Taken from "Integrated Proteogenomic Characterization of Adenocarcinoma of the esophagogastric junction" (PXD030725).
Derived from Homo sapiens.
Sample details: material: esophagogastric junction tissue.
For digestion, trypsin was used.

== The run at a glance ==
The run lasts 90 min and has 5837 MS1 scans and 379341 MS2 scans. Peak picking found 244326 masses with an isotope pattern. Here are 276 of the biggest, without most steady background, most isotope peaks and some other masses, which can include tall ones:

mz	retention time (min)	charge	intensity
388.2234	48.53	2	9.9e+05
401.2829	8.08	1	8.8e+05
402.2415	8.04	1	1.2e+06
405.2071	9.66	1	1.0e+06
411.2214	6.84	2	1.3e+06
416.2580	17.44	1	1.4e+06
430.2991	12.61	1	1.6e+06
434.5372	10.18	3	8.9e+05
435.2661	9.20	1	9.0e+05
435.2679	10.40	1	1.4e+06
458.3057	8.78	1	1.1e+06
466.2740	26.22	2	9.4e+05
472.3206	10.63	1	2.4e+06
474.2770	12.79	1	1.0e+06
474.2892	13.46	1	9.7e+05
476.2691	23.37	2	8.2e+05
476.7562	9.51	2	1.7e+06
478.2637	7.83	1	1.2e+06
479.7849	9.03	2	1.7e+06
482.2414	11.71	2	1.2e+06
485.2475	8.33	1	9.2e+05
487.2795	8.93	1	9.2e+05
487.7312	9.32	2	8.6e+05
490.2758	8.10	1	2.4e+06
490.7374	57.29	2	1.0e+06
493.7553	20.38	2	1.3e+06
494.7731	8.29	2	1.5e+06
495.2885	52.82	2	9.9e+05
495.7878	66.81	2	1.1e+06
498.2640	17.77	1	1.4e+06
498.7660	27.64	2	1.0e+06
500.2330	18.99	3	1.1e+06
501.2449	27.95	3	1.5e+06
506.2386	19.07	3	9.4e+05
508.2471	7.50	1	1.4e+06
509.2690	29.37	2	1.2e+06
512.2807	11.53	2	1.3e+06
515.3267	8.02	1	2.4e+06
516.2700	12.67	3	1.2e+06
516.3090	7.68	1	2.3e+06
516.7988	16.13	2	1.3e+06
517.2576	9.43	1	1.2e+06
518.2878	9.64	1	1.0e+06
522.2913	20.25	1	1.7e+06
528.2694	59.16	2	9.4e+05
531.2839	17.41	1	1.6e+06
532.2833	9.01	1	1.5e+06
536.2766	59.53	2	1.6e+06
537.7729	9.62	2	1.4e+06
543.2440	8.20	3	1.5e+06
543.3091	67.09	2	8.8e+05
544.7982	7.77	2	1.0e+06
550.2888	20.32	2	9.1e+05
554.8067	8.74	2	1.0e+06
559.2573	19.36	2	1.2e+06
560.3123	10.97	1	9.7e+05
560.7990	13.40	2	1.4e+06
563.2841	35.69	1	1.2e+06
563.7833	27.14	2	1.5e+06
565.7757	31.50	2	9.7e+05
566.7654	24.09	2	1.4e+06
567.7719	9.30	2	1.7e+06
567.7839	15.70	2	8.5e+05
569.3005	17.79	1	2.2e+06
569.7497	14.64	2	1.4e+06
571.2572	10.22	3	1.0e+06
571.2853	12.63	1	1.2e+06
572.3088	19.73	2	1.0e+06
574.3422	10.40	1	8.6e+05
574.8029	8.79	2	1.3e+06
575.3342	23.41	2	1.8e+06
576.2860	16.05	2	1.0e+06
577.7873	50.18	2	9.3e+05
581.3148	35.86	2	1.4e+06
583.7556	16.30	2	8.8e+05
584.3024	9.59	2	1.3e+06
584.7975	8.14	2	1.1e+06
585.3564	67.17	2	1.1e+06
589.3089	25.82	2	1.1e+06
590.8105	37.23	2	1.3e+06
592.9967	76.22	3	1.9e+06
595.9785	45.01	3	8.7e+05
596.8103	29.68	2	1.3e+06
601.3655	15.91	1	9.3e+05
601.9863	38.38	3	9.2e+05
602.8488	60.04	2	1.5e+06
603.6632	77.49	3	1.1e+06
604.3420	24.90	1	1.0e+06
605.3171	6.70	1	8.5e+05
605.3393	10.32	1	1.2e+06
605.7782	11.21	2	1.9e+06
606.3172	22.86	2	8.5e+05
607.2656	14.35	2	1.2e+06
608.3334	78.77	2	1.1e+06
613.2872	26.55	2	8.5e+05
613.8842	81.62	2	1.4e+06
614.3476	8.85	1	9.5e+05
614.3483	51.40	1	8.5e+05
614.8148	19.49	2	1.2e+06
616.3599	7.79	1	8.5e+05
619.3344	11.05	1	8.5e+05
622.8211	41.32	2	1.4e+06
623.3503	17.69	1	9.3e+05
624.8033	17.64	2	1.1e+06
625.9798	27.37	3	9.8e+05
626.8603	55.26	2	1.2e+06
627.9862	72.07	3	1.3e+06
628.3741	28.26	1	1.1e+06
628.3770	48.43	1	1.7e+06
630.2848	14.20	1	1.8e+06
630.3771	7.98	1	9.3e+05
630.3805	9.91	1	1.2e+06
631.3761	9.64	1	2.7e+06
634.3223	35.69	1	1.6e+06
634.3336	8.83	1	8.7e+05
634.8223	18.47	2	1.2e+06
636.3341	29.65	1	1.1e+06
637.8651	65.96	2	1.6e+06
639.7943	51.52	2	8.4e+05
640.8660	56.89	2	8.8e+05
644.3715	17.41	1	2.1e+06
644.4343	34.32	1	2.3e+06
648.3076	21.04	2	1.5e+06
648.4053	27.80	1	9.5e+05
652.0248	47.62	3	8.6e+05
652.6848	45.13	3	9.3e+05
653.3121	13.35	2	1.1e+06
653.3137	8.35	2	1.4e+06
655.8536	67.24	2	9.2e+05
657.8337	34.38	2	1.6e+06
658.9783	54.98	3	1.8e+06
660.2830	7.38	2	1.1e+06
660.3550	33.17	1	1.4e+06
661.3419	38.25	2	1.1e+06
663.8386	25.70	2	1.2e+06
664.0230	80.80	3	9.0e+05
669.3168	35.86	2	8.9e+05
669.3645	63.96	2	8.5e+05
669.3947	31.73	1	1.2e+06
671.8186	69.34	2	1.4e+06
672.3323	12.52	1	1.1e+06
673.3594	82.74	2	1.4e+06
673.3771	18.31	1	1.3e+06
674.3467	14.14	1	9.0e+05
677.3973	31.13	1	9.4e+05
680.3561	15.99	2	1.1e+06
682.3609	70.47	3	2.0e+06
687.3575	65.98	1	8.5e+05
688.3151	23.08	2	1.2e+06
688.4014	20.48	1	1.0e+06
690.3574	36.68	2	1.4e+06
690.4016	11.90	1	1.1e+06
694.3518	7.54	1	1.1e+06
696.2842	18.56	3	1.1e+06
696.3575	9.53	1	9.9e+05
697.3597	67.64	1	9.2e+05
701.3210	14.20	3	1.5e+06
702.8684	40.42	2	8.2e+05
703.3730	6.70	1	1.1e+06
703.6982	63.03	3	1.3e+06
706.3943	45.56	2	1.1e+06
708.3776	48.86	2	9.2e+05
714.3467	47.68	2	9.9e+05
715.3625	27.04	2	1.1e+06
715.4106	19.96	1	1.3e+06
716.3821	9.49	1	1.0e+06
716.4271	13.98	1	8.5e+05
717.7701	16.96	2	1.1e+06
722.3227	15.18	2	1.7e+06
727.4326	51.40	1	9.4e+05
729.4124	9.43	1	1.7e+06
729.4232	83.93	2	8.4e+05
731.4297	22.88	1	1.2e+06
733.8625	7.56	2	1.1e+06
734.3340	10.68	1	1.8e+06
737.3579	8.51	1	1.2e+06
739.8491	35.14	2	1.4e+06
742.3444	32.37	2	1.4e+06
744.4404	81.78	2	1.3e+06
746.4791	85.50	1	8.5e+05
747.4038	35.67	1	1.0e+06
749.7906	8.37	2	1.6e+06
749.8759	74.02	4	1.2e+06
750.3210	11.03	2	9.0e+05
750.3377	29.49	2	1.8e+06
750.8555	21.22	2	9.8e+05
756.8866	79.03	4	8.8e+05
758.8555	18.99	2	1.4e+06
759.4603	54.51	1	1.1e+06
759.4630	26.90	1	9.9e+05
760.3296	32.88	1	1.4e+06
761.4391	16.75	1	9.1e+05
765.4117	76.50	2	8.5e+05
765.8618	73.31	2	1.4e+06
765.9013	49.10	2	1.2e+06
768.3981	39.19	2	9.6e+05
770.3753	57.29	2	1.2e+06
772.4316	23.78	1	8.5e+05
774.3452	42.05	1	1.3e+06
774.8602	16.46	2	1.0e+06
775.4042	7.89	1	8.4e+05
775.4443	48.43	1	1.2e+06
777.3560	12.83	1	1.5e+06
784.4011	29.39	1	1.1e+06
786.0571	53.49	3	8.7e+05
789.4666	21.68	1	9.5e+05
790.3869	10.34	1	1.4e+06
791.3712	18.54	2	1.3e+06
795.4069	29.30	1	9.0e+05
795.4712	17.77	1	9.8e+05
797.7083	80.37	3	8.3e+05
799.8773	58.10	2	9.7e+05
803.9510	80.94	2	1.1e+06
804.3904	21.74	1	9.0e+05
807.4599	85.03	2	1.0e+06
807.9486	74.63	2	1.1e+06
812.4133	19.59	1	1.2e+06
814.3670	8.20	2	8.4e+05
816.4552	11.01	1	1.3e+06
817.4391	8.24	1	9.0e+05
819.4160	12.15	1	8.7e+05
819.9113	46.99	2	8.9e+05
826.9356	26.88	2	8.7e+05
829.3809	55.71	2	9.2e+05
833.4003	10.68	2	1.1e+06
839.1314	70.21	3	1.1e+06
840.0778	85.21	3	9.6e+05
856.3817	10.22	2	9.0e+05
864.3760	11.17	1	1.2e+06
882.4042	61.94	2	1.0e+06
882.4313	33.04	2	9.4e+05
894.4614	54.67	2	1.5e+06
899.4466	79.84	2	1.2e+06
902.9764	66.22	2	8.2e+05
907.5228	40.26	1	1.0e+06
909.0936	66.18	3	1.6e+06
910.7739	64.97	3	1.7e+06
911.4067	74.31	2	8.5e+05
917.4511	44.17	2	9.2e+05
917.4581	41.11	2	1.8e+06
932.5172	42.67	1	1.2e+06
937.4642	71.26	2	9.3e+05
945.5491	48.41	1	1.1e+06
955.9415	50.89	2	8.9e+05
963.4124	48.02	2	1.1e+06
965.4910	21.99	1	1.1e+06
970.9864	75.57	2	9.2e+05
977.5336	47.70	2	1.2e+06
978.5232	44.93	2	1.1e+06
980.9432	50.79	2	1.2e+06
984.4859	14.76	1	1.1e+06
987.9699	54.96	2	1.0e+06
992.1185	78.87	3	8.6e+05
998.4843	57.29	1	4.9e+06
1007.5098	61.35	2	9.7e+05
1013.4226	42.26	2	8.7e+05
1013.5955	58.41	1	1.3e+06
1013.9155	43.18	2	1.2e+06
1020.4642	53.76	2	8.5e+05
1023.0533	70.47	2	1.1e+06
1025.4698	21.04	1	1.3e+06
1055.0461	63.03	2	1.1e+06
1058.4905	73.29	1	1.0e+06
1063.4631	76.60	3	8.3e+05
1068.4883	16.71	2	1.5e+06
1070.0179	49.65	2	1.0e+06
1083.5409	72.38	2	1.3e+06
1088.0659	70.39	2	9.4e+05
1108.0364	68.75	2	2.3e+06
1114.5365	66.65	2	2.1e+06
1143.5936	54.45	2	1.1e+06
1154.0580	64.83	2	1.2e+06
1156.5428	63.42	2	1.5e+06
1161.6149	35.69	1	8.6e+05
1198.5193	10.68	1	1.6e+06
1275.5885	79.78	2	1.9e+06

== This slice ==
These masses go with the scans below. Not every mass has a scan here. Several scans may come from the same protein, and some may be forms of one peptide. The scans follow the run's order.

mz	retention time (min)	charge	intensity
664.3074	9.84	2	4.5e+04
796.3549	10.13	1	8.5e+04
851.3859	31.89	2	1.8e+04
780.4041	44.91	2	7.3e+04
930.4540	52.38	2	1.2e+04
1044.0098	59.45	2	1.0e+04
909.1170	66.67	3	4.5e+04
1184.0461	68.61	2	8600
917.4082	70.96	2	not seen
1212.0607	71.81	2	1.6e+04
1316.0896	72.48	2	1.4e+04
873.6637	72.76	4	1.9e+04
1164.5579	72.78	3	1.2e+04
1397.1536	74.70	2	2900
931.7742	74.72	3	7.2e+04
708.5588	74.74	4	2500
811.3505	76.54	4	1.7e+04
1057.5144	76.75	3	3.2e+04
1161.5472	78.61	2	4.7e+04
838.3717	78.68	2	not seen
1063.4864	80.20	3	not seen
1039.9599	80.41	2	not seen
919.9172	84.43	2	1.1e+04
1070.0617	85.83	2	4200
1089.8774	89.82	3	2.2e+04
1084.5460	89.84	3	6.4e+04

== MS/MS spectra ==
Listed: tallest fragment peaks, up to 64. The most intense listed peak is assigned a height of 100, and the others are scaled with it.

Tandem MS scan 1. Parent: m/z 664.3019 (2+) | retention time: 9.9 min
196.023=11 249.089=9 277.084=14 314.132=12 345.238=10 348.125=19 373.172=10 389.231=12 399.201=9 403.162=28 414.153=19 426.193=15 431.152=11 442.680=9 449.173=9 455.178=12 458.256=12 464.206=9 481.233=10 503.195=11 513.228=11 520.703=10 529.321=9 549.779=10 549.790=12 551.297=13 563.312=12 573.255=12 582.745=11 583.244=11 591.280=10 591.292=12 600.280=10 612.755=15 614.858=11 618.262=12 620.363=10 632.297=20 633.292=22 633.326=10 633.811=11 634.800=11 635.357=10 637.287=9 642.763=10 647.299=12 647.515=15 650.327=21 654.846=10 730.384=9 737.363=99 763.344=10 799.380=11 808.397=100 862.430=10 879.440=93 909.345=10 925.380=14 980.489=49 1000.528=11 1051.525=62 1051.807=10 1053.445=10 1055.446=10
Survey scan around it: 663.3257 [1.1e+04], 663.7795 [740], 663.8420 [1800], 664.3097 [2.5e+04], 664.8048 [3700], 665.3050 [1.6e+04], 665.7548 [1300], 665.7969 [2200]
Peak annotations: a2 at 249.089, b2 at 277.084, b3 at 348.125, b4-H2O at 431.152, b4 at 449.173, y4-H2O at 458.256, y5 at 563.312, y12-NH3 2+ at 591.280, y6 at 650.327, y7 at 737.363, y8 at 808.397, y9-NH3 at 862.430, y9 at 879.440, y10 at 980.489, y11 at 1051.525
Top hit: EM[+15.9949]ATAASSSSLEK
Confidence: very high
From: Actin, gamma-enteric smooth muscle (ACTG2, P63267) (or a close relative)

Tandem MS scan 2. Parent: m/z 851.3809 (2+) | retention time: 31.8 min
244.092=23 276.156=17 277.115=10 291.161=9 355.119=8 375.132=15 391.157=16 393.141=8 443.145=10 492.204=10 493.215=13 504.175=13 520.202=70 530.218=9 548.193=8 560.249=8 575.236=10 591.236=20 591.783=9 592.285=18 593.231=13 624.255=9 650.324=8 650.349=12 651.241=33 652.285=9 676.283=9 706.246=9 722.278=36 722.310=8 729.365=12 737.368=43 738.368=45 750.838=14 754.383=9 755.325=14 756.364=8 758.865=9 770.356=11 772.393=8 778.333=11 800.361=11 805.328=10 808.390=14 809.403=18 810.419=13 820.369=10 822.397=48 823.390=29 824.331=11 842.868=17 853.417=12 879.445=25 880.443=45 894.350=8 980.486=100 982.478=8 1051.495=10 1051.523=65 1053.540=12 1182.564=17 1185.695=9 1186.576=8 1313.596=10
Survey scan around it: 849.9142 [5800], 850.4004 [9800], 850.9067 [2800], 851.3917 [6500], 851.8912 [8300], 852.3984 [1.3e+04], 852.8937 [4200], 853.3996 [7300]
Relative to scan 1, this peptide measures about 374.16 Da heavier. The peaks in common include scan 1's y6, y7, y8, y9, y10 and y11. Moved by the same mass: that scan's b2 to 651.241 (b5 here), b3 to 722.278 (b6 here).
Peak annotations: EN internal at 244.092, y2 at 276.156, b2 at 277.115, NEM internal at 375.132, b3 at 391.157, a4 at 492.204, ENEM internal at 504.175, b4 at 520.202, y12 2+ at 591.783, y6 at 650.324, b5 at 651.241, b6 at 722.278, y7 at 737.368, b7-H2O at 805.328, y8 at 808.390, p-NH3 2+ at 842.868, y9 at 879.445, b8 at 894.350, y10 at 980.486, y11 at 1051.523, y12 at 1182.564
Top hit: FENEMATAASSSSLEK
Confidence: very high
From: Actin, gamma-enteric smooth muscle (ACTG2, P63267) (or a close relative)

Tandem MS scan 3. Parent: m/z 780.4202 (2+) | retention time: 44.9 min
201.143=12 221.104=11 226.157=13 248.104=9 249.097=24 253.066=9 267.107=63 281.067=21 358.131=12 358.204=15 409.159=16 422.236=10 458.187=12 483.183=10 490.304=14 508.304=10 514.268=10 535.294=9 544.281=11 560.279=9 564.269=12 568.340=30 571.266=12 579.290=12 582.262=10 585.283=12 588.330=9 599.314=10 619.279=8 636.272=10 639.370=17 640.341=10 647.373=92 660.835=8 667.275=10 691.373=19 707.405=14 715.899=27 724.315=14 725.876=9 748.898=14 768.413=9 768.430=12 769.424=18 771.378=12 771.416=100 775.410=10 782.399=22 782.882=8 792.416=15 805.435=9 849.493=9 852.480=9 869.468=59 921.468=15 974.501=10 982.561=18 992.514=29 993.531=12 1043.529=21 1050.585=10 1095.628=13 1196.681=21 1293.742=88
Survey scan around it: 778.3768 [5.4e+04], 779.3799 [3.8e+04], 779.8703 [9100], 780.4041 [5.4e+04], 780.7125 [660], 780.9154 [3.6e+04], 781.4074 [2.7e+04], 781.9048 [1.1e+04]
Peak annotations: b2-H2O at 249.097, b2 at 267.107, y3 at 358.204, PLNP internal at 422.236, b5-H2O at 560.279, y5 at 568.340, y6 at 639.370, y12 2+ at 647.373, b6 at 691.373, y13 2+ at 715.899, y7 at 768.430, p-H2O 2+ at 771.416, b7 at 792.416, y8 at 869.468, b8 at 921.468, b9-H2O at 974.501, y9 at 982.561, b9 at 992.514, y10 at 1095.628, y11 at 1196.681, y12 at 1293.742
Top hit: EHPTLLTEAPLNPK
Confidence: very high
From: Actin, gamma-enteric smooth muscle (ACTG2, P63267) (or a close relative)

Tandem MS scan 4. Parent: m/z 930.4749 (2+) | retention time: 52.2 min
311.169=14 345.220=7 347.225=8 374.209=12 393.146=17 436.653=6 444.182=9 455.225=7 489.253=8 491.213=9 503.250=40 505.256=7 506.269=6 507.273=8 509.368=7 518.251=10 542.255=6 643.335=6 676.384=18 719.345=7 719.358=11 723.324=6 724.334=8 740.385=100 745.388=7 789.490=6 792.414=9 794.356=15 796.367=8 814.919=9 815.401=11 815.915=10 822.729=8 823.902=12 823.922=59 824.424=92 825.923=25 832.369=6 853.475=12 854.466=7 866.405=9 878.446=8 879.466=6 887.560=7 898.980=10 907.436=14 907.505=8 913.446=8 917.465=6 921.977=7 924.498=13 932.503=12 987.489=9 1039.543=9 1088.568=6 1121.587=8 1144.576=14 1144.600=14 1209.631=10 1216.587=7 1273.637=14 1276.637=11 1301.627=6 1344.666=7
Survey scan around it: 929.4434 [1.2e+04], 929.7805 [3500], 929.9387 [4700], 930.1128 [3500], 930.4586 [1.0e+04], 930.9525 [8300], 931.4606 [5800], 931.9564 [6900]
Peak annotations: b3 at 311.169, PIY internal at 374.209, y4-NH3 at 489.253, PIYE internal at 503.250, y4 at 506.269, y5 at 643.335, y6-CH4SO at 676.384, y6 at 740.385, y14-H2O 2+ at 814.919, y14-NH3 2+ at 815.401, y14 2+ at 823.922, y14 2+ 13C at 824.424, y7 at 853.475, p-NH3 2+ at 921.977, y8 at 924.498, y10 at 1144.600, y11-CH4SO at 1209.631, y11 at 1273.637
Top hit: NVPIYEGYALPHAIM[+15.9949]R
Confidence: very high
From: Actin, gamma-enteric smooth muscle (ACTG2, P63267) (or a close relative)

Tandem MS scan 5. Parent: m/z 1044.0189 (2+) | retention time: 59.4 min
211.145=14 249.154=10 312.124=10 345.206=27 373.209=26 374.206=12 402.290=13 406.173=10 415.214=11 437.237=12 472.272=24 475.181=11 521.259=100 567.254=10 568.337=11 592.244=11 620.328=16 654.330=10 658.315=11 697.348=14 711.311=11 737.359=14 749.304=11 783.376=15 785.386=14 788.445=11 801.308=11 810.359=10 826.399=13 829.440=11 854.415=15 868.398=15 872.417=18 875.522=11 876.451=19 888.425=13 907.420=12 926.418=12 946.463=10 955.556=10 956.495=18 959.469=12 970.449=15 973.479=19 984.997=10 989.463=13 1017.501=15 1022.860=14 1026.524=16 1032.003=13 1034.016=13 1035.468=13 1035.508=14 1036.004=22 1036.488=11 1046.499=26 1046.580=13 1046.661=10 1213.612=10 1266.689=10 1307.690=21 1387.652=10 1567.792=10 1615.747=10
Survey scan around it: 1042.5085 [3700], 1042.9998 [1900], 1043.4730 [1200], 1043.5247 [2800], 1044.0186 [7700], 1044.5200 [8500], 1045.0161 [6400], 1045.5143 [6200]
Peak annotations: b4 at 373.209, PIY internal at 374.206, b5 at 472.272, y4 at 521.259, y5 at 620.328, y7-NH3 at 854.415, b10 at 959.469, y19-NH3 2+ at 984.997, p-NH3 2+ at 1035.508, p-NH3 2+ 13C at 1036.004, y13 at 1387.652, y15 at 1615.747
Top hit: TTGIVLDSGDGVTHNVPIYE
Confidence: high
From: Actin, gamma-enteric smooth muscle (ACTG2, P63267) (or a close relative)

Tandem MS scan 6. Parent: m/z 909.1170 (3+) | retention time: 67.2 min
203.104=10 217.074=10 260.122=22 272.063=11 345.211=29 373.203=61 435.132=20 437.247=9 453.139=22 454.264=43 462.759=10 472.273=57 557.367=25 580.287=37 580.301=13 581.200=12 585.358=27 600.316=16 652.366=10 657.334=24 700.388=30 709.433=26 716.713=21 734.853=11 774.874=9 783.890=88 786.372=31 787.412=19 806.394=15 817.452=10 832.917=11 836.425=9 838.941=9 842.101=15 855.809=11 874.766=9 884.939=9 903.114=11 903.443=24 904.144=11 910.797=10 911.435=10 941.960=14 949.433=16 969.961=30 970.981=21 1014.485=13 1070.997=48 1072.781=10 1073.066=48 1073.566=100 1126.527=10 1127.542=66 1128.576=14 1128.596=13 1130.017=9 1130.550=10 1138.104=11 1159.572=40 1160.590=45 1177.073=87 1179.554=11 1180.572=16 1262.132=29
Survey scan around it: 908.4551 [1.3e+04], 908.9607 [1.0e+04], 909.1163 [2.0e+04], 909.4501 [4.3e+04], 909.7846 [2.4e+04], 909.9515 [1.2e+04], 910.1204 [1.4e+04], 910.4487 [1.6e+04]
Relative to scan 5, the neutral mass is about 638.31 Da heavier. Shared peaks include scan 5's b4 and b5. Moved by the same mass: scan 5's y4 to 1159.572 (y10 here).
Peak annotations: b2 at 203.104, b3 at 260.122, a4 at 345.211, b4 at 373.203, y4 at 437.247, b5-H2O at 454.264, b5 at 472.273, a6 at 557.367, y10 2+ at 580.287, b6 at 585.358, y5 at 600.316, y6 at 657.334, b7 at 700.388, b16-H2O 2+ at 774.874, b16 2+ at 783.890, y7 at 786.372, b8 at 787.412, p-H2O 3+ at 903.114, p-NH3 3+ at 903.443, y8 at 949.433, y18 2+ at 969.961, y20 2+ at 1070.997, y21 2+ at 1127.542, y10 at 1159.572, y22 2+ at 1177.073, b23 2+ at 1180.572, y24 2+ at 1262.132
Top hit: TTGIVLDSGDGVTHNVPIYEGYALPH
Confidence: very high
From: Actin, gamma-enteric smooth muscle (ACTG2, P63267) (or a close relative)

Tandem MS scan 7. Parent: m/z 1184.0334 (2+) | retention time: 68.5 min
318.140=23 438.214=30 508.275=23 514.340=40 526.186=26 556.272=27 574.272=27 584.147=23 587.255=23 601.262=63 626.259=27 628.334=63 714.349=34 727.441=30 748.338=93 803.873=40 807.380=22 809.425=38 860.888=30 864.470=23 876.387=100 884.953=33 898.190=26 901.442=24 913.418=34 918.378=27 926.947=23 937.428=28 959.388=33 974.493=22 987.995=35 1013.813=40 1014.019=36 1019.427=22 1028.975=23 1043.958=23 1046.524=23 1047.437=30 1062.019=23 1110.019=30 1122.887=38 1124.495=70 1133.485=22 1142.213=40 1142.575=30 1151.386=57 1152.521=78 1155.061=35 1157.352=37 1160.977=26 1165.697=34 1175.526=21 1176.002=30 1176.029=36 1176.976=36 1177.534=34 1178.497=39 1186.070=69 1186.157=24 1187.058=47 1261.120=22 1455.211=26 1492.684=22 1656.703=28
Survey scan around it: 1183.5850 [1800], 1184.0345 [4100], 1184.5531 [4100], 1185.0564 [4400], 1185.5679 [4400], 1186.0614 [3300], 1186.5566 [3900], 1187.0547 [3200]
Peak annotations: y5 at 556.272, b5 at 601.262, y7 at 714.349, b6 at 748.338, b7 at 876.387, y10 at 1047.437, b20 2+ at 1124.495, p-NH3 2+ at 1175.526, p-NH3 2+ 13C at 1176.029
Top hit: C[+57.0215]PETLFQPSFIGM[+15.9949]ESAGIHET
Confidence: moderate
From: Actin, gamma-enteric smooth muscle (ACTG2, P63267) (or a close relative), if the peptide is right

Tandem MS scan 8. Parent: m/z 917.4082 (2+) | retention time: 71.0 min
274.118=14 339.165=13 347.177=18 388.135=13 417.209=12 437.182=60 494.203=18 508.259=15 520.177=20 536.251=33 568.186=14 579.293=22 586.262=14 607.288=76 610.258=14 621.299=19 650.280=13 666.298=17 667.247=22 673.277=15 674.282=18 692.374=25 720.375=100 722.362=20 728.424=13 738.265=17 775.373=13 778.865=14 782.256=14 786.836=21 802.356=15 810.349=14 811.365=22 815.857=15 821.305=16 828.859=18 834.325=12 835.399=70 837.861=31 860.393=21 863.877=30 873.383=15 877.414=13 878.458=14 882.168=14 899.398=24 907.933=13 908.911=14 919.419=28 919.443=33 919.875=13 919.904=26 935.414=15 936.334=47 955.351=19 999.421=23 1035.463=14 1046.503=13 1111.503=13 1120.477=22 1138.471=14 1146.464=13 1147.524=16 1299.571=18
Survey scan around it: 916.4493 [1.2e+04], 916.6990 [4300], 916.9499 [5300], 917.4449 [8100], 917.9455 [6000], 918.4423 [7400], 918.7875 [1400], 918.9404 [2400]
Peak annotations: b2 at 274.118, b3 at 437.182, C[+57.0215]YVA internal at 494.203, a4 at 508.259, b4 at 536.251, a5 at 579.293, b5 at 607.288, a6 at 692.374, b6 at 720.375, y8-H2O at 834.325, b7 at 835.399, y9 at 999.421, b9 at 1111.503
Top hit: LC[+57.0215]YVALDFENEM[+15.9949]ATAA
Confidence: moderate
From: Actin, gamma-enteric smooth muscle (ACTG2, P63267) (or a close relative), if the peptide is right

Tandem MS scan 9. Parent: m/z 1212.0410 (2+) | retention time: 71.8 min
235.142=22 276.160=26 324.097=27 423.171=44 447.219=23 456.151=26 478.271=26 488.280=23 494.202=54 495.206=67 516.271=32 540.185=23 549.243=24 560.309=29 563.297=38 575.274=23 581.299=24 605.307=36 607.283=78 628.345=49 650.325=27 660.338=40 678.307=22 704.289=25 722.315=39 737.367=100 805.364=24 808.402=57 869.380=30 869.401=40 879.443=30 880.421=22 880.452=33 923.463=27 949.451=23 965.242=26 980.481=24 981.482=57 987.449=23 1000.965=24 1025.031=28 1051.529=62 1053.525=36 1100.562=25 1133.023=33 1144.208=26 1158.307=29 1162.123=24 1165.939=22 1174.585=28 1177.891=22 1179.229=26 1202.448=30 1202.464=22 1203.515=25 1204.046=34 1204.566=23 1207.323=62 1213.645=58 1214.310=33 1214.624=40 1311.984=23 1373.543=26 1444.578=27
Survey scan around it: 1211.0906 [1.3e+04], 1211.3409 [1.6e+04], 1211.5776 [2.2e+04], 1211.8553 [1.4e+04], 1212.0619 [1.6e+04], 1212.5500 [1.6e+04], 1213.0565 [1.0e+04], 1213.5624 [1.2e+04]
Against scan 2, this peptide measures about 721.32 Da heavier. Recurring here: that scan's y2, y6, y7, y8, y9, y10 and y11.
Peak annotations: y2 at 276.160, b2 at 324.097, b3 at 423.171, ALDF internal at 447.219, b4 at 494.202, y5 at 563.297, b5 at 607.283, y6 at 650.325, b6 at 722.315, y7 at 737.367, y8 at 808.402, b7 at 869.380, y9 at 879.443, y9 13C at 880.452, y10 at 980.481, y19 2+ at 1000.965, y11 at 1051.529, p-NH3 2+ at 1203.515
Top hit: C[+57.0215]YVALDFENEMATAASSSSLEK
Confidence: very high
From: Actin, gamma-enteric smooth muscle (ACTG2, P63267) (or a close relative)

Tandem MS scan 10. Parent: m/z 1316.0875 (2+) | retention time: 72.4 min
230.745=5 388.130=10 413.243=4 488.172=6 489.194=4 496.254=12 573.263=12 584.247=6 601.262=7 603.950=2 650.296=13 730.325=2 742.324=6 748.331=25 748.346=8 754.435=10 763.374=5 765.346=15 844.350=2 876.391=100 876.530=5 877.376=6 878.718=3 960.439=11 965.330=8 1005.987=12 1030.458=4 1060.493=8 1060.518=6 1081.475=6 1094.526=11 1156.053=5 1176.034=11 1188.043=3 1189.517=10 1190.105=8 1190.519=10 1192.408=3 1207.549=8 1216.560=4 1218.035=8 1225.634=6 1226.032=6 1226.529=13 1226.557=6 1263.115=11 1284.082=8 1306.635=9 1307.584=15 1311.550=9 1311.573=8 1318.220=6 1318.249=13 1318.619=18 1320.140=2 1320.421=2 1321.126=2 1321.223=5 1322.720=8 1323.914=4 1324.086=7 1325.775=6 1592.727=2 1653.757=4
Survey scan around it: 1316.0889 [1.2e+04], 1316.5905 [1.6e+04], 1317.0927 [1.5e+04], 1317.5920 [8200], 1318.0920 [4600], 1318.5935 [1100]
Peak annotations: b4 at 488.172, b5 at 601.262, b6-H2O at 730.325, b6 at 748.331, y6 at 763.374, b7 at 876.391, y9-H2O at 960.439, b9 at 1060.493, b10-H2O at 1189.517, b10-NH3 at 1190.519, b10 at 1207.549, b22-H2O 2+ at 1216.560, p-CH4SO 2+ at 1284.082, p-NH3 2+ at 1307.584, y12 at 1311.550, b14 at 1653.757
Top hit: C[+57.0215]PETLFQPSFIGM[+15.9949]ESAGIHETTY
Confidence: high
From: Actin, gamma-enteric smooth muscle (ACTG2, P63267) (or a close relative)

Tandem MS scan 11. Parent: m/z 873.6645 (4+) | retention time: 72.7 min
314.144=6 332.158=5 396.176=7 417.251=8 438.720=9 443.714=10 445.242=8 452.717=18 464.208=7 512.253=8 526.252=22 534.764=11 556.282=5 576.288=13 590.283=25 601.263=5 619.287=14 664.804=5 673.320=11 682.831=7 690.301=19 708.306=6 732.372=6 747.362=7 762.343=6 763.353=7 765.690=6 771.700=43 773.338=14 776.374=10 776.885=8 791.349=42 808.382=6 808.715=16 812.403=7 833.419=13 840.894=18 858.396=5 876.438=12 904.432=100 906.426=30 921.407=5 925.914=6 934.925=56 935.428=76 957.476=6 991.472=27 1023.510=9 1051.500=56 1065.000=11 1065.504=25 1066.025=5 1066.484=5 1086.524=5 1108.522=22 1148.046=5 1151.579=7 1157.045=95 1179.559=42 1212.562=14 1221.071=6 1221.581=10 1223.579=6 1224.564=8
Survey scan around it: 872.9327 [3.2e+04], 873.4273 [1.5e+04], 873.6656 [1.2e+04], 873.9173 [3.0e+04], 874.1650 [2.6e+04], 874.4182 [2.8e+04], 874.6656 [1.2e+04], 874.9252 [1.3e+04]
Peak annotations: PSF internal at 332.158, b6 2+ at 396.176, b7-H2O 2+ at 443.714, PSFI internal at 445.242, b7 2+ at 452.717, b3 at 464.208, b8 2+ at 526.252, b9 2+ at 590.283, b11-H2O 2+ at 673.320, b5 at 690.301, a6 at 763.353, y21 3+ at 771.700, b6-H2O at 773.338, y14 2+ at 776.374, b6 at 791.349, b13 2+ at 812.403, y15 2+ at 840.894, a7 at 876.438, b7 at 904.432, b15 2+ at 906.426, y17-H2O 2+ at 925.914, y17 2+ at 934.925, y17 2+ 13C at 935.428, y8 at 957.476, y18 2+ at 991.472, a8 at 1023.510, b8 at 1051.500, y19 2+ at 1065.000, y19 2+ 13C at 1065.504, y9 at 1086.524, y20 2+ at 1108.522, y21-H2O 2+ at 1148.046, y21 2+ at 1157.045, b9 at 1179.559, y22-NH3 2+ at 1212.562, y22 2+ at 1221.071, y22 2+ 13C at 1221.581, y10 at 1223.579
Top hit: FRC[+57.0215]PETLFQPSFIGMESAGIHETTYNSIMK
Confidence: very high
From: Actin, gamma-enteric smooth muscle (ACTG2, P63267) (or a close relative)

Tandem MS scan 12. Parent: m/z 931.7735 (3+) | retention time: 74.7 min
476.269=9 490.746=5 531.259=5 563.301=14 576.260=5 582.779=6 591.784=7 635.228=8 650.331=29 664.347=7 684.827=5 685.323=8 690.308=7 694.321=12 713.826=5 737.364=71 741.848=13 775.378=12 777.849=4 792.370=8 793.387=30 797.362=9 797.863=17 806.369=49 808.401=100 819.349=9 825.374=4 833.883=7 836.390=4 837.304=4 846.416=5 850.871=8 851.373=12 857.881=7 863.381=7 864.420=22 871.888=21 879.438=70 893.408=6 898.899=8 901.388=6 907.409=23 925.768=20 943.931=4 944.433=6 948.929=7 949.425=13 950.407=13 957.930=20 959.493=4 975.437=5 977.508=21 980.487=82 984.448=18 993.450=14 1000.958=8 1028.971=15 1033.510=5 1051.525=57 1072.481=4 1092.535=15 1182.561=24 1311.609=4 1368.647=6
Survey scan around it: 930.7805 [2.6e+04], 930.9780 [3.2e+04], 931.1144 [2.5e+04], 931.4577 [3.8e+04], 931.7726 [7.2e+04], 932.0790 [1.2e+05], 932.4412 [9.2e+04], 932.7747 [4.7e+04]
Compared with scan 9, the neutral mass is about 370.23 Da heavier. Shared peaks include that scan's y5, y6, y7, y8, y9, y10, y11 and y19 2+. Shifted by that mass: that scan's b2 to 694.321 (b5 here), b3 to 793.387 (b6 here), b4 to 864.420 (b7 here), b5 to 977.508 (b8 here), b6 to 1092.535 (b9 here).
Peak annotations: y4 at 476.269, y10 2+ at 490.746, b4 at 531.259, y5 at 563.301, y12-H2O 2+ at 582.779, y12 2+ at 591.784, y6 at 650.331, b11 2+ at 684.827, b11 2+ 13C at 685.323, b5 at 694.321, y7 at 737.364, b12 2+ at 741.848, b6-H2O at 775.378, y15 2+ at 777.849, b6 at 793.387, b13-H2O 2+ at 797.362, b13-H2O 2+ 13C at 797.863, b13 2+ at 806.369, y8 at 808.401, b7-H2O at 846.416, b14-NH3 2+ at 863.381, b7 at 864.420, b14 2+ at 871.888, y9 at 879.438, b15-NH3 2+ at 898.899, b15 2+ at 907.409, p-H2O 3+ at 925.768, b16-H2O 2+ at 948.929, b16-NH3 2+ at 949.425, b16 2+ at 957.930, b8-H2O at 959.493, b8 at 977.508, y10 at 980.487, b17-H2O 2+ at 984.448, b17 2+ at 993.450, y19 2+ at 1000.958, b18 2+ at 1028.971, y11-H2O at 1033.510, y11 at 1051.525, b19 2+ at 1072.481, b9 at 1092.535, y12 at 1182.561, y13 at 1311.609, b11 at 1368.647
Top hit: EKLC[+57.0215]YVALDFENEMATAASSSSLEK
Confidence: very high
From: Actin, gamma-enteric smooth muscle (ACTG2, P63267) (or a close relative)

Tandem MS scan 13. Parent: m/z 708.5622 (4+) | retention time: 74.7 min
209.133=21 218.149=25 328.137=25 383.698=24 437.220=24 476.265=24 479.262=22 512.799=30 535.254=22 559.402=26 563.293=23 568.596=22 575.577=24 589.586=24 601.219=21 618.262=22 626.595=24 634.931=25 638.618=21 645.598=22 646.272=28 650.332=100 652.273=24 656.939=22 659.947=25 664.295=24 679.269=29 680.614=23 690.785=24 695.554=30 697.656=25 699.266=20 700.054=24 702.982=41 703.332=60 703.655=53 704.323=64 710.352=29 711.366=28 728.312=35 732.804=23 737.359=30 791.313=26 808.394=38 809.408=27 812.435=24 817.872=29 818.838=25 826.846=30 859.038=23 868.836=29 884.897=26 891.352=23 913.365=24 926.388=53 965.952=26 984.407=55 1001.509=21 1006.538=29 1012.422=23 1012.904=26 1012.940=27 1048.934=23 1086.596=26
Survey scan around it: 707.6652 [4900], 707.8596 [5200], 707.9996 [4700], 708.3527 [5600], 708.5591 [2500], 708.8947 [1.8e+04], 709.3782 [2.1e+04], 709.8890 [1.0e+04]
Peak annotations: y4 at 476.265, y5 at 563.293, y6 at 650.332, y14-H2O 2+ at 704.323, y7 at 737.359, y8 at 808.394, b15 2+ at 926.388, y18 2+ at 984.407, b17 2+ at 1012.422
Top hit: EKLC[+57.0215]YVALDFENEMATAASSSSLEK, carrying a calcium ion in place of two protons (+37.947 Da) at an undetermined site
Confidence: low
From: Actin, gamma-enteric smooth muscle (ACTG2, P63267) (or a close relative), if the peptide is right

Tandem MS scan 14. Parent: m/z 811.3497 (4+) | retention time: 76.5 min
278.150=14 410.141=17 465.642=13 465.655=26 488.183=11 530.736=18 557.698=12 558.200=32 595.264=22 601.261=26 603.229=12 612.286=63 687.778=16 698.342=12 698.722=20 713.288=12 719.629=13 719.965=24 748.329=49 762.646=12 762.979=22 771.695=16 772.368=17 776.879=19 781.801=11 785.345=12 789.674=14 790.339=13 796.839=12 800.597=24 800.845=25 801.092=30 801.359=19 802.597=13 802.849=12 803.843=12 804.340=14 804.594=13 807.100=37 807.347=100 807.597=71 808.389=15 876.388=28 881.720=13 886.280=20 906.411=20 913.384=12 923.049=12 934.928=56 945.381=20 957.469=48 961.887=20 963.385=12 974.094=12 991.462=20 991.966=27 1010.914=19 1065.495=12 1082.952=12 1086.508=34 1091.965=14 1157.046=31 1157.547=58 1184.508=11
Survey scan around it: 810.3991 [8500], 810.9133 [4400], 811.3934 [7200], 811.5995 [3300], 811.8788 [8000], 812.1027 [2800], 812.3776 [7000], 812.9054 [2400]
Peak annotations: none
Top hit: not identified

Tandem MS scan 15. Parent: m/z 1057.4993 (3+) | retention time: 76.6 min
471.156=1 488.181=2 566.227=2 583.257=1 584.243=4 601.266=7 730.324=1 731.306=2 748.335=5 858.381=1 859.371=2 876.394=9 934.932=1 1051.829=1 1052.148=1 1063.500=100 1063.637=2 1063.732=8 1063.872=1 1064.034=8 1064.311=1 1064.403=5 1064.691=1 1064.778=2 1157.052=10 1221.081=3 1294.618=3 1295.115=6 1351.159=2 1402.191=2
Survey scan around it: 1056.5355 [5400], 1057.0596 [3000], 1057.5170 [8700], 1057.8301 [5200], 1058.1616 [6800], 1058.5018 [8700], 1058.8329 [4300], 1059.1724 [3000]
Peak annotations: none
Top hit: no peptide assigned

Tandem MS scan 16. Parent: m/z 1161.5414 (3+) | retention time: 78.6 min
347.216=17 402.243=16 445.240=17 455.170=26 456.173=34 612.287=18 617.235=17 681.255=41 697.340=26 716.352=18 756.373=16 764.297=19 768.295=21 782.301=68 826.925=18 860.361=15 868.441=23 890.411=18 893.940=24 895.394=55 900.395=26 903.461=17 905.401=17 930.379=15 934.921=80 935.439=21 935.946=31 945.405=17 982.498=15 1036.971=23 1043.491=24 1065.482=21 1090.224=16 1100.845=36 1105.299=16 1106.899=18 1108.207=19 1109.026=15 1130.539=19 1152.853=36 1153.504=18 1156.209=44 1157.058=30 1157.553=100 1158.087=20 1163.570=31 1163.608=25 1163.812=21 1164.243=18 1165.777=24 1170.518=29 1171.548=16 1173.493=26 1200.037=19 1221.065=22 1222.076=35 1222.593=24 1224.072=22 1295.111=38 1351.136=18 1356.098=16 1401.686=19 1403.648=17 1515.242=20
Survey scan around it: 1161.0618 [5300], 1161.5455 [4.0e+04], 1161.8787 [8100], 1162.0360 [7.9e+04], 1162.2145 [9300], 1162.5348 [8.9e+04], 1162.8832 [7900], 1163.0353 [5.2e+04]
Peak annotations: PSFI internal at 445.240, b3 at 455.170, y10 2+ at 612.287, b5 at 681.255, y12 2+ at 697.340, b6-H2O at 764.297, b6 at 782.301, b7 at 895.394, y17 2+ at 934.921, b18-NH3 2+ at 1036.971, b19-NH3 2+ at 1065.482, b20 2+ at 1130.539, b9-NH3 at 1153.504, y21 2+ at 1157.058, b9 at 1170.518, y22 2+ at 1221.065, y24 2+ at 1351.136, b24-NH3 2+ at 1356.098, y25 2+ at 1401.686
Top hit: FRC[+47.9847]PETLFQPSFIGMESAGIHETTYNSIMK
Confidence: very low
From: Actin, gamma-enteric smooth muscle (ACTG2, P63267) (or a close relative), if the peptide is right

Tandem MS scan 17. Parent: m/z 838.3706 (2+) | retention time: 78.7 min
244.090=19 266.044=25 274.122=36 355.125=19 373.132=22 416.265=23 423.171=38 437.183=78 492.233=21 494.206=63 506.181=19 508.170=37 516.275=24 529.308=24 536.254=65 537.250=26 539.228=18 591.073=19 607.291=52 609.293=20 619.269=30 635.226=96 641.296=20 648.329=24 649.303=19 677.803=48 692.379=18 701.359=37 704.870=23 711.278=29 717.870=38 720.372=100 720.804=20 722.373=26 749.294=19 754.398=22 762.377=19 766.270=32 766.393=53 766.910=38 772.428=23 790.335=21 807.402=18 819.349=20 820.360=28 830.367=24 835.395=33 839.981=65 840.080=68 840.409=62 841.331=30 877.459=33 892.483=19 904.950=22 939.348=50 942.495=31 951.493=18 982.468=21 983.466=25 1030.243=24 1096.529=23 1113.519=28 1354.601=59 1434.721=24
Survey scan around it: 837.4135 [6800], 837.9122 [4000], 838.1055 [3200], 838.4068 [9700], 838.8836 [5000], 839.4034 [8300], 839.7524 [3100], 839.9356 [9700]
Peak annotations: b2 at 274.122, ENE-H2O internal at 355.125, ENE internal at 373.132, C[+57.0215]YV internal at 423.171, b3 at 437.183, C[+57.0215]YVA internal at 494.206, b4 at 536.254, b5 at 607.291, a6 at 692.379, b6 at 720.372, a7 at 807.402, b7 at 835.395, y7 at 841.331, y8-NH3 at 939.348, b8 at 982.468, b8 13C at 983.466, b11 at 1354.601
Top hit: LC[+57.0215]YVALDFENEMAT
Confidence: very high
From: Actin, gamma-enteric smooth muscle (ACTG2, P63267) (or a close relative)

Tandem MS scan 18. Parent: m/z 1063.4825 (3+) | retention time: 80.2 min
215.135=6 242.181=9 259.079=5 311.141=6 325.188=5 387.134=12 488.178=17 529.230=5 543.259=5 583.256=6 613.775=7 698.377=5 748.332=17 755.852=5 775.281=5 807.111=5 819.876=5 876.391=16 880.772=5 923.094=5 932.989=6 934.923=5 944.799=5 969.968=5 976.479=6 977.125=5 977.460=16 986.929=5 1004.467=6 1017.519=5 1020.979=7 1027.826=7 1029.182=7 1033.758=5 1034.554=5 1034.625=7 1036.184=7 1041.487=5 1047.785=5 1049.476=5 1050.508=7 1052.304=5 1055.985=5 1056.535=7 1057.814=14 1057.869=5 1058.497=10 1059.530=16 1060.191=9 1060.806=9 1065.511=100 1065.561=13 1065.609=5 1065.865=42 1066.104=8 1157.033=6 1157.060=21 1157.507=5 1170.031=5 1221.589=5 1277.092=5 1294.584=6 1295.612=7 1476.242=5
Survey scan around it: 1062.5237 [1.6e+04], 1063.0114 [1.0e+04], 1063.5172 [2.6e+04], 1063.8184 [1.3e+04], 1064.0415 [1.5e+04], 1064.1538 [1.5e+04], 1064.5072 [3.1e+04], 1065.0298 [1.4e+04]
Against scan 10, this peptide measures about 557.27 Da heavier. Recurring here: scan 10's b4, b6 and b7.
Peak annotations: b3 at 387.134, b4 at 488.178, b5-H2O at 583.256, b6 at 748.332, b7 at 876.391, y17 2+ at 934.923, y19-H2O 2+ at 1055.985, p-NH3 3+ at 1057.814, y21 2+ at 1157.060
Top hit: C[+57.0215]PETLFQPSFIGMESAGIHETTYNSIMK
Confidence: low
From: Actin, gamma-enteric smooth muscle (ACTG2, P63267) (or a close relative), if the peptide is right

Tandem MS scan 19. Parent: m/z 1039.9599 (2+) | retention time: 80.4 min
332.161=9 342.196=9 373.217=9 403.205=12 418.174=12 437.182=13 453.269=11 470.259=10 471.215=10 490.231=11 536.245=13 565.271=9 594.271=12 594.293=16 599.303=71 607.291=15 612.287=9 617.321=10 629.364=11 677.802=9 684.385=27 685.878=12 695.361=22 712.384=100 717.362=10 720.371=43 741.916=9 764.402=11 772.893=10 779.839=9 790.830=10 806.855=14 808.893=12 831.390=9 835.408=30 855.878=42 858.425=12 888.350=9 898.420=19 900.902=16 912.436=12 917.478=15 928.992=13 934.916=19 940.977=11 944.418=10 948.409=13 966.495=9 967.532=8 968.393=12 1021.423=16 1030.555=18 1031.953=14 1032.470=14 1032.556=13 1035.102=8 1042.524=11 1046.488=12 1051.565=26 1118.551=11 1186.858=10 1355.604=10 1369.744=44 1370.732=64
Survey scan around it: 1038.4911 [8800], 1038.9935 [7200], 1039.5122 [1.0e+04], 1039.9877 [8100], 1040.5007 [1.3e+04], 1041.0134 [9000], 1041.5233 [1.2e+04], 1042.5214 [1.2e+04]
Relative to scan 17, this peptide measures about 403.18 Da heavier. Shared peaks include that scan's b3, b4, b5, b6 and b7.
Peak annotations: b3 at 437.182, b4 at 536.245, y7 at 594.271, b5 at 607.291, b6 at 720.371, b7 at 835.408, y10 at 968.393
Top hit: LC[+57.0215]YVALDFENEMATAASSS
Confidence: high
From: Actin, gamma-enteric smooth muscle (ACTG2, P63267) (or a close relative)

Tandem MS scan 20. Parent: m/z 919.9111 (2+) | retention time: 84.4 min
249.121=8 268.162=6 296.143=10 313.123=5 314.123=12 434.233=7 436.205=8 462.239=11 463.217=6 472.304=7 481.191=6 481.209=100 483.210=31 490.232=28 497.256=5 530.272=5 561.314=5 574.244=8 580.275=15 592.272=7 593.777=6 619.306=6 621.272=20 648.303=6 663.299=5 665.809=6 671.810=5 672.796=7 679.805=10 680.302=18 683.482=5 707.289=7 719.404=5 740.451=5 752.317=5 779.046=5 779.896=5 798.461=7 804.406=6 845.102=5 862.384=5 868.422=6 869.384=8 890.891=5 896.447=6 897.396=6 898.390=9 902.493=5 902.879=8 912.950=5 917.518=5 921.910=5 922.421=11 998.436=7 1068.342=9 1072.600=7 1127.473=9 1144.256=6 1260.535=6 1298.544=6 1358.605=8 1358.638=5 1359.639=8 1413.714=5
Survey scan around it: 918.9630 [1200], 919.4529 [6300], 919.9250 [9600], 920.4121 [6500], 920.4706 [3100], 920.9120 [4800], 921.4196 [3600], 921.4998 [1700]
Peak annotations: y2 at 313.123, a4 at 462.239, y4 at 481.209, b4 at 490.232, y5 at 580.275, b5 at 621.272, a7 at 869.384, b7 at 897.396, b8 at 998.436, b9-H2O at 1127.473, b11 at 1358.605
Top hit: M[+15.9949]TQIMFETFNVPAMY
Confidence: high
From: Actin, gamma-enteric smooth muscle (ACTG2, P63267) (or a close relative)

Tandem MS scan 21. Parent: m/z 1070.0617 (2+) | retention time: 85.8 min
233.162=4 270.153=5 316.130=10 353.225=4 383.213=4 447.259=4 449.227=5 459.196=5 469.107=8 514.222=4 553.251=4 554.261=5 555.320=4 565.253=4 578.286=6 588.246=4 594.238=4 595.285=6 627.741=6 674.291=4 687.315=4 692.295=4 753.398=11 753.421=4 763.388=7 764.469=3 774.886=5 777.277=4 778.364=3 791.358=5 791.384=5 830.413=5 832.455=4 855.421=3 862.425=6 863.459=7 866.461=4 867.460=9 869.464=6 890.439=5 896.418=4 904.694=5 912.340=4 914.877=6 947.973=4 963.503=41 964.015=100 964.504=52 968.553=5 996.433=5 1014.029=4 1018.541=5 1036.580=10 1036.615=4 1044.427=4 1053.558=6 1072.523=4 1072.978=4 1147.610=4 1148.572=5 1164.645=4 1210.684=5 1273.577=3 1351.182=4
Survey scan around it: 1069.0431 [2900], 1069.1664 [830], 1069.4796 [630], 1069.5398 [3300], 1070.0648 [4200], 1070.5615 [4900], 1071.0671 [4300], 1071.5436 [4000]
Peak annotations: b6-H2O at 674.291, b6 at 692.295, y7 at 753.398, a7 at 763.388, b7 at 791.384, b8 at 862.425, y8 at 866.461, y18 2+ at 963.503, y10 at 1036.580, y11-NH3 at 1147.610, y11 at 1164.645
Top hit: NVPAM[+15.9949]YVAIQAVLSLYASGR
Confidence: low
From: Actin, gamma-enteric smooth muscle (ACTG2, P63267) (or a close relative), if the peptide is right

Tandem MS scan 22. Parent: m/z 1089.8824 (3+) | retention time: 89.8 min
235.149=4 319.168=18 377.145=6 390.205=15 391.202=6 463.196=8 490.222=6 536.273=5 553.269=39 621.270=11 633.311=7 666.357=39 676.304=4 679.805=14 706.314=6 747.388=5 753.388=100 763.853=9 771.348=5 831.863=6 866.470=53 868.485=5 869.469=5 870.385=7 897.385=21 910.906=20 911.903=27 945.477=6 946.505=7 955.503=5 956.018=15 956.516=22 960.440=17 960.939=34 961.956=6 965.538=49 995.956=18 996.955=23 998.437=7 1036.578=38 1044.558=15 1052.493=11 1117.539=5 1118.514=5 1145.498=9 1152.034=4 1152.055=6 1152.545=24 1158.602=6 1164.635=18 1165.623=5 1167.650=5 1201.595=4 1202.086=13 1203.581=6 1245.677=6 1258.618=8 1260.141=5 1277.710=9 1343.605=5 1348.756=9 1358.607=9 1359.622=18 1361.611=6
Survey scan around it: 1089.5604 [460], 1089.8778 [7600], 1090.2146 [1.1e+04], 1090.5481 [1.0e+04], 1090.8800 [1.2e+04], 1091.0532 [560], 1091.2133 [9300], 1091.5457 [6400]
Against scan 20, the neutral mass is about 1428.82 Da heavier. Shared peaks include scan 20's b5, b7, b8 and b11.
Peak annotations: y3 at 319.168, b3 at 377.145, y4 at 390.205, y5 at 553.269, b5 at 621.270, y6 at 666.357, y7 at 753.388, y8 at 866.470, b7 at 897.385, y18-H2O 2+ at 946.505, y18 2+ at 955.503, y9 at 965.538, b8 at 998.437, y10 at 1036.578, b9 at 1145.498, y11 at 1164.635, y12 at 1277.710, y13 at 1348.756, b11 at 1358.607
Top hit: M[+15.9949]TQIMFETFNVPAMYVAIQAVLSLYASGR
Confidence: high
From: Actin, gamma-enteric smooth muscle (ACTG2, P63267) (or a close relative)

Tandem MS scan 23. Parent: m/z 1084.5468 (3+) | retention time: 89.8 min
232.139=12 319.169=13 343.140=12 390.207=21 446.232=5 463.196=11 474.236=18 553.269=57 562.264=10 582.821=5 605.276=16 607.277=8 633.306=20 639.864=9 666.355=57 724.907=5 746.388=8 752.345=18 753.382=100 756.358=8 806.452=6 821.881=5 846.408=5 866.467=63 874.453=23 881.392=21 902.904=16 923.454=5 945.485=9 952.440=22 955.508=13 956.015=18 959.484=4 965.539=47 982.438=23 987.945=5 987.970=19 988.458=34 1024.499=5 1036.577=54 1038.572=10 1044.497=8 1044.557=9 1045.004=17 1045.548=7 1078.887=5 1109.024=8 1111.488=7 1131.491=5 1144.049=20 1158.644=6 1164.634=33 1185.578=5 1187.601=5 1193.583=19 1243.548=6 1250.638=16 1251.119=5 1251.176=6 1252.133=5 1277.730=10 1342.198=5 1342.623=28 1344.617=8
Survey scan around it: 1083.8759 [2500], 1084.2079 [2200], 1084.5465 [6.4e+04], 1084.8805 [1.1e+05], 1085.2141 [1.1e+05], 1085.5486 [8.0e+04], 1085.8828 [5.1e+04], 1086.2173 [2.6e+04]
Relative to scan 22, the neutral mass is about 16.01 Da lighter. Shared peaks include that scan's y6, y7, y8, y9, y10, y11, y12 and y18 2+. Moved by the same mass: scan 22's b5 to 605.276, b7 to 881.392, b8 to 982.438, b11 to 1342.623.
Peak annotations: y2 at 232.139, y3 at 319.169, b3-H2O at 343.140, y4 at 390.207, PAMY internal at 463.196, b4 at 474.236, y5 at 553.269, PAMYV internal at 562.264, y11 2+ at 582.821, b5 at 605.276, PAMYVA internal at 633.306, y6 at 666.355, b6 at 752.345, y7 at 753.382, y8 at 866.467, b7 at 881.392, y18 2+ at 955.508, y18 2+ 13C at 956.015, y9 at 965.539, b8 at 982.438, y10 at 1036.577, p-NH3 3+ at 1078.887, b9-H2O at 1111.488, y11 at 1164.634, b10 at 1243.548, y23 2+ at 1250.638, y12 at 1277.730, b11 at 1342.623
Top hit: MTQIMFETFNVPAMYVAIQAVLSLYASGR
Confidence: very high
From: Actin, gamma-enteric smooth muscle (ACTG2, P63267) (or a close relative)

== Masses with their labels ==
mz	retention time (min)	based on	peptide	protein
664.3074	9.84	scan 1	EM[+15.9949]ATAASSSSLEK	ACTG2 (or a close relative)
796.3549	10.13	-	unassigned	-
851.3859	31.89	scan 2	FENEMATAASSSSLEK	ACTG2 (or a close relative)
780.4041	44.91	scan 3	EHPTLLTEAPLNPK	ACTG2 (or a close relative)
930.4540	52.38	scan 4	NVPIYEGYALPHAIM[+15.9949]R	ACTG2 (or a close relative)
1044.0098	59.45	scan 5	TTGIVLDSGDGVTHNVPIYE	ACTG2 (or a close relative)
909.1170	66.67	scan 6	TTGIVLDSGDGVTHNVPIYEGYALPH	ACTG2 (or a close relative)
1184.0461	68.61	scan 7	C[+57.0215]PETLFQPSFIGM[+15.9949]ESAGIHET (uncertain)	ACTG2 (or a close relative), if the peptide is right
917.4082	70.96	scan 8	LC[+57.0215]YVALDFENEM[+15.9949]ATAA (uncertain)	ACTG2 (or a close relative), if the peptide is right
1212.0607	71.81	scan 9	C[+57.0215]YVALDFENEMATAASSSSLEK	ACTG2 (or a close relative)
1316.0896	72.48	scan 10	C[+57.0215]PETLFQPSFIGM[+15.9949]ESAGIHETTY	ACTG2 (or a close relative)
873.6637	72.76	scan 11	FRC[+57.0215]PETLFQPSFIGMESAGIHETTYNSIMK	ACTG2 (or a close relative)
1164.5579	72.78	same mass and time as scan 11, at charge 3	FRC[+57.0215]PETLFQPSFIGMESAGIHETTYNSIMK	ACTG2 (or a close relative)
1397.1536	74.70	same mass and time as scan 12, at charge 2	EKLC[+57.0215]YVALDFENEMATAASSSSLEK	ACTG2 (or a close relative)
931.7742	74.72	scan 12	EKLC[+57.0215]YVALDFENEMATAASSSSLEK	ACTG2 (or a close relative)
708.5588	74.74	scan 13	EKLC[+57.0215]YVALDFENEMATAASSSSLEK, carrying a calcium ion in place of two protons (+37.947 Da) at an undetermined site (only a guess)	ACTG2 (or a close relative), if the peptide is right
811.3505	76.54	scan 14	unassigned	-
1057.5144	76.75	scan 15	unassigned	-
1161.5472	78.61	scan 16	FRC[+47.9847]PETLFQPSFIGMESAGIHETTYNSIMK (only a guess)	ACTG2 (or a close relative), if the peptide is right
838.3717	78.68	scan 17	LC[+57.0215]YVALDFENEMAT	ACTG2 (or a close relative)
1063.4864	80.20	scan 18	C[+57.0215]PETLFQPSFIGMESAGIHETTYNSIMK (uncertain)	ACTG2 (or a close relative), if the peptide is right
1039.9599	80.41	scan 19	LC[+57.0215]YVALDFENEMATAASSS	ACTG2 (or a close relative)
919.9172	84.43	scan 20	M[+15.9949]TQIMFETFNVPAMY	ACTG2 (or a close relative)
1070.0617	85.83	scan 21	NVPAM[+15.9949]YVAIQAVLSLYASGR (only a guess)	ACTG2 (or a close relative), if the peptide is right
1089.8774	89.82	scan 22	M[+15.9949]TQIMFETFNVPAMYVAIQAVLSLYASGR	ACTG2 (or a close relative)
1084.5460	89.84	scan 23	MTQIMFETFNVPAMYVAIQAVLSLYASGR	ACTG2 (or a close relative)

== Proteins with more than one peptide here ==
- Scans 1, 2, 3, 4, 5, 6, 9, 10, 11, 12, 17, 19, 20, 22 and 23: 14 peptides of Actin, gamma-enteric smooth muscle (ACTG2, P63267). These scans cover residues 101-114, 120-178, 215-239 and 256-285 of its 376 residues. Each could also come from a close relative. Scans 7, 8, 13, 16, 18 and 21 may belong here too.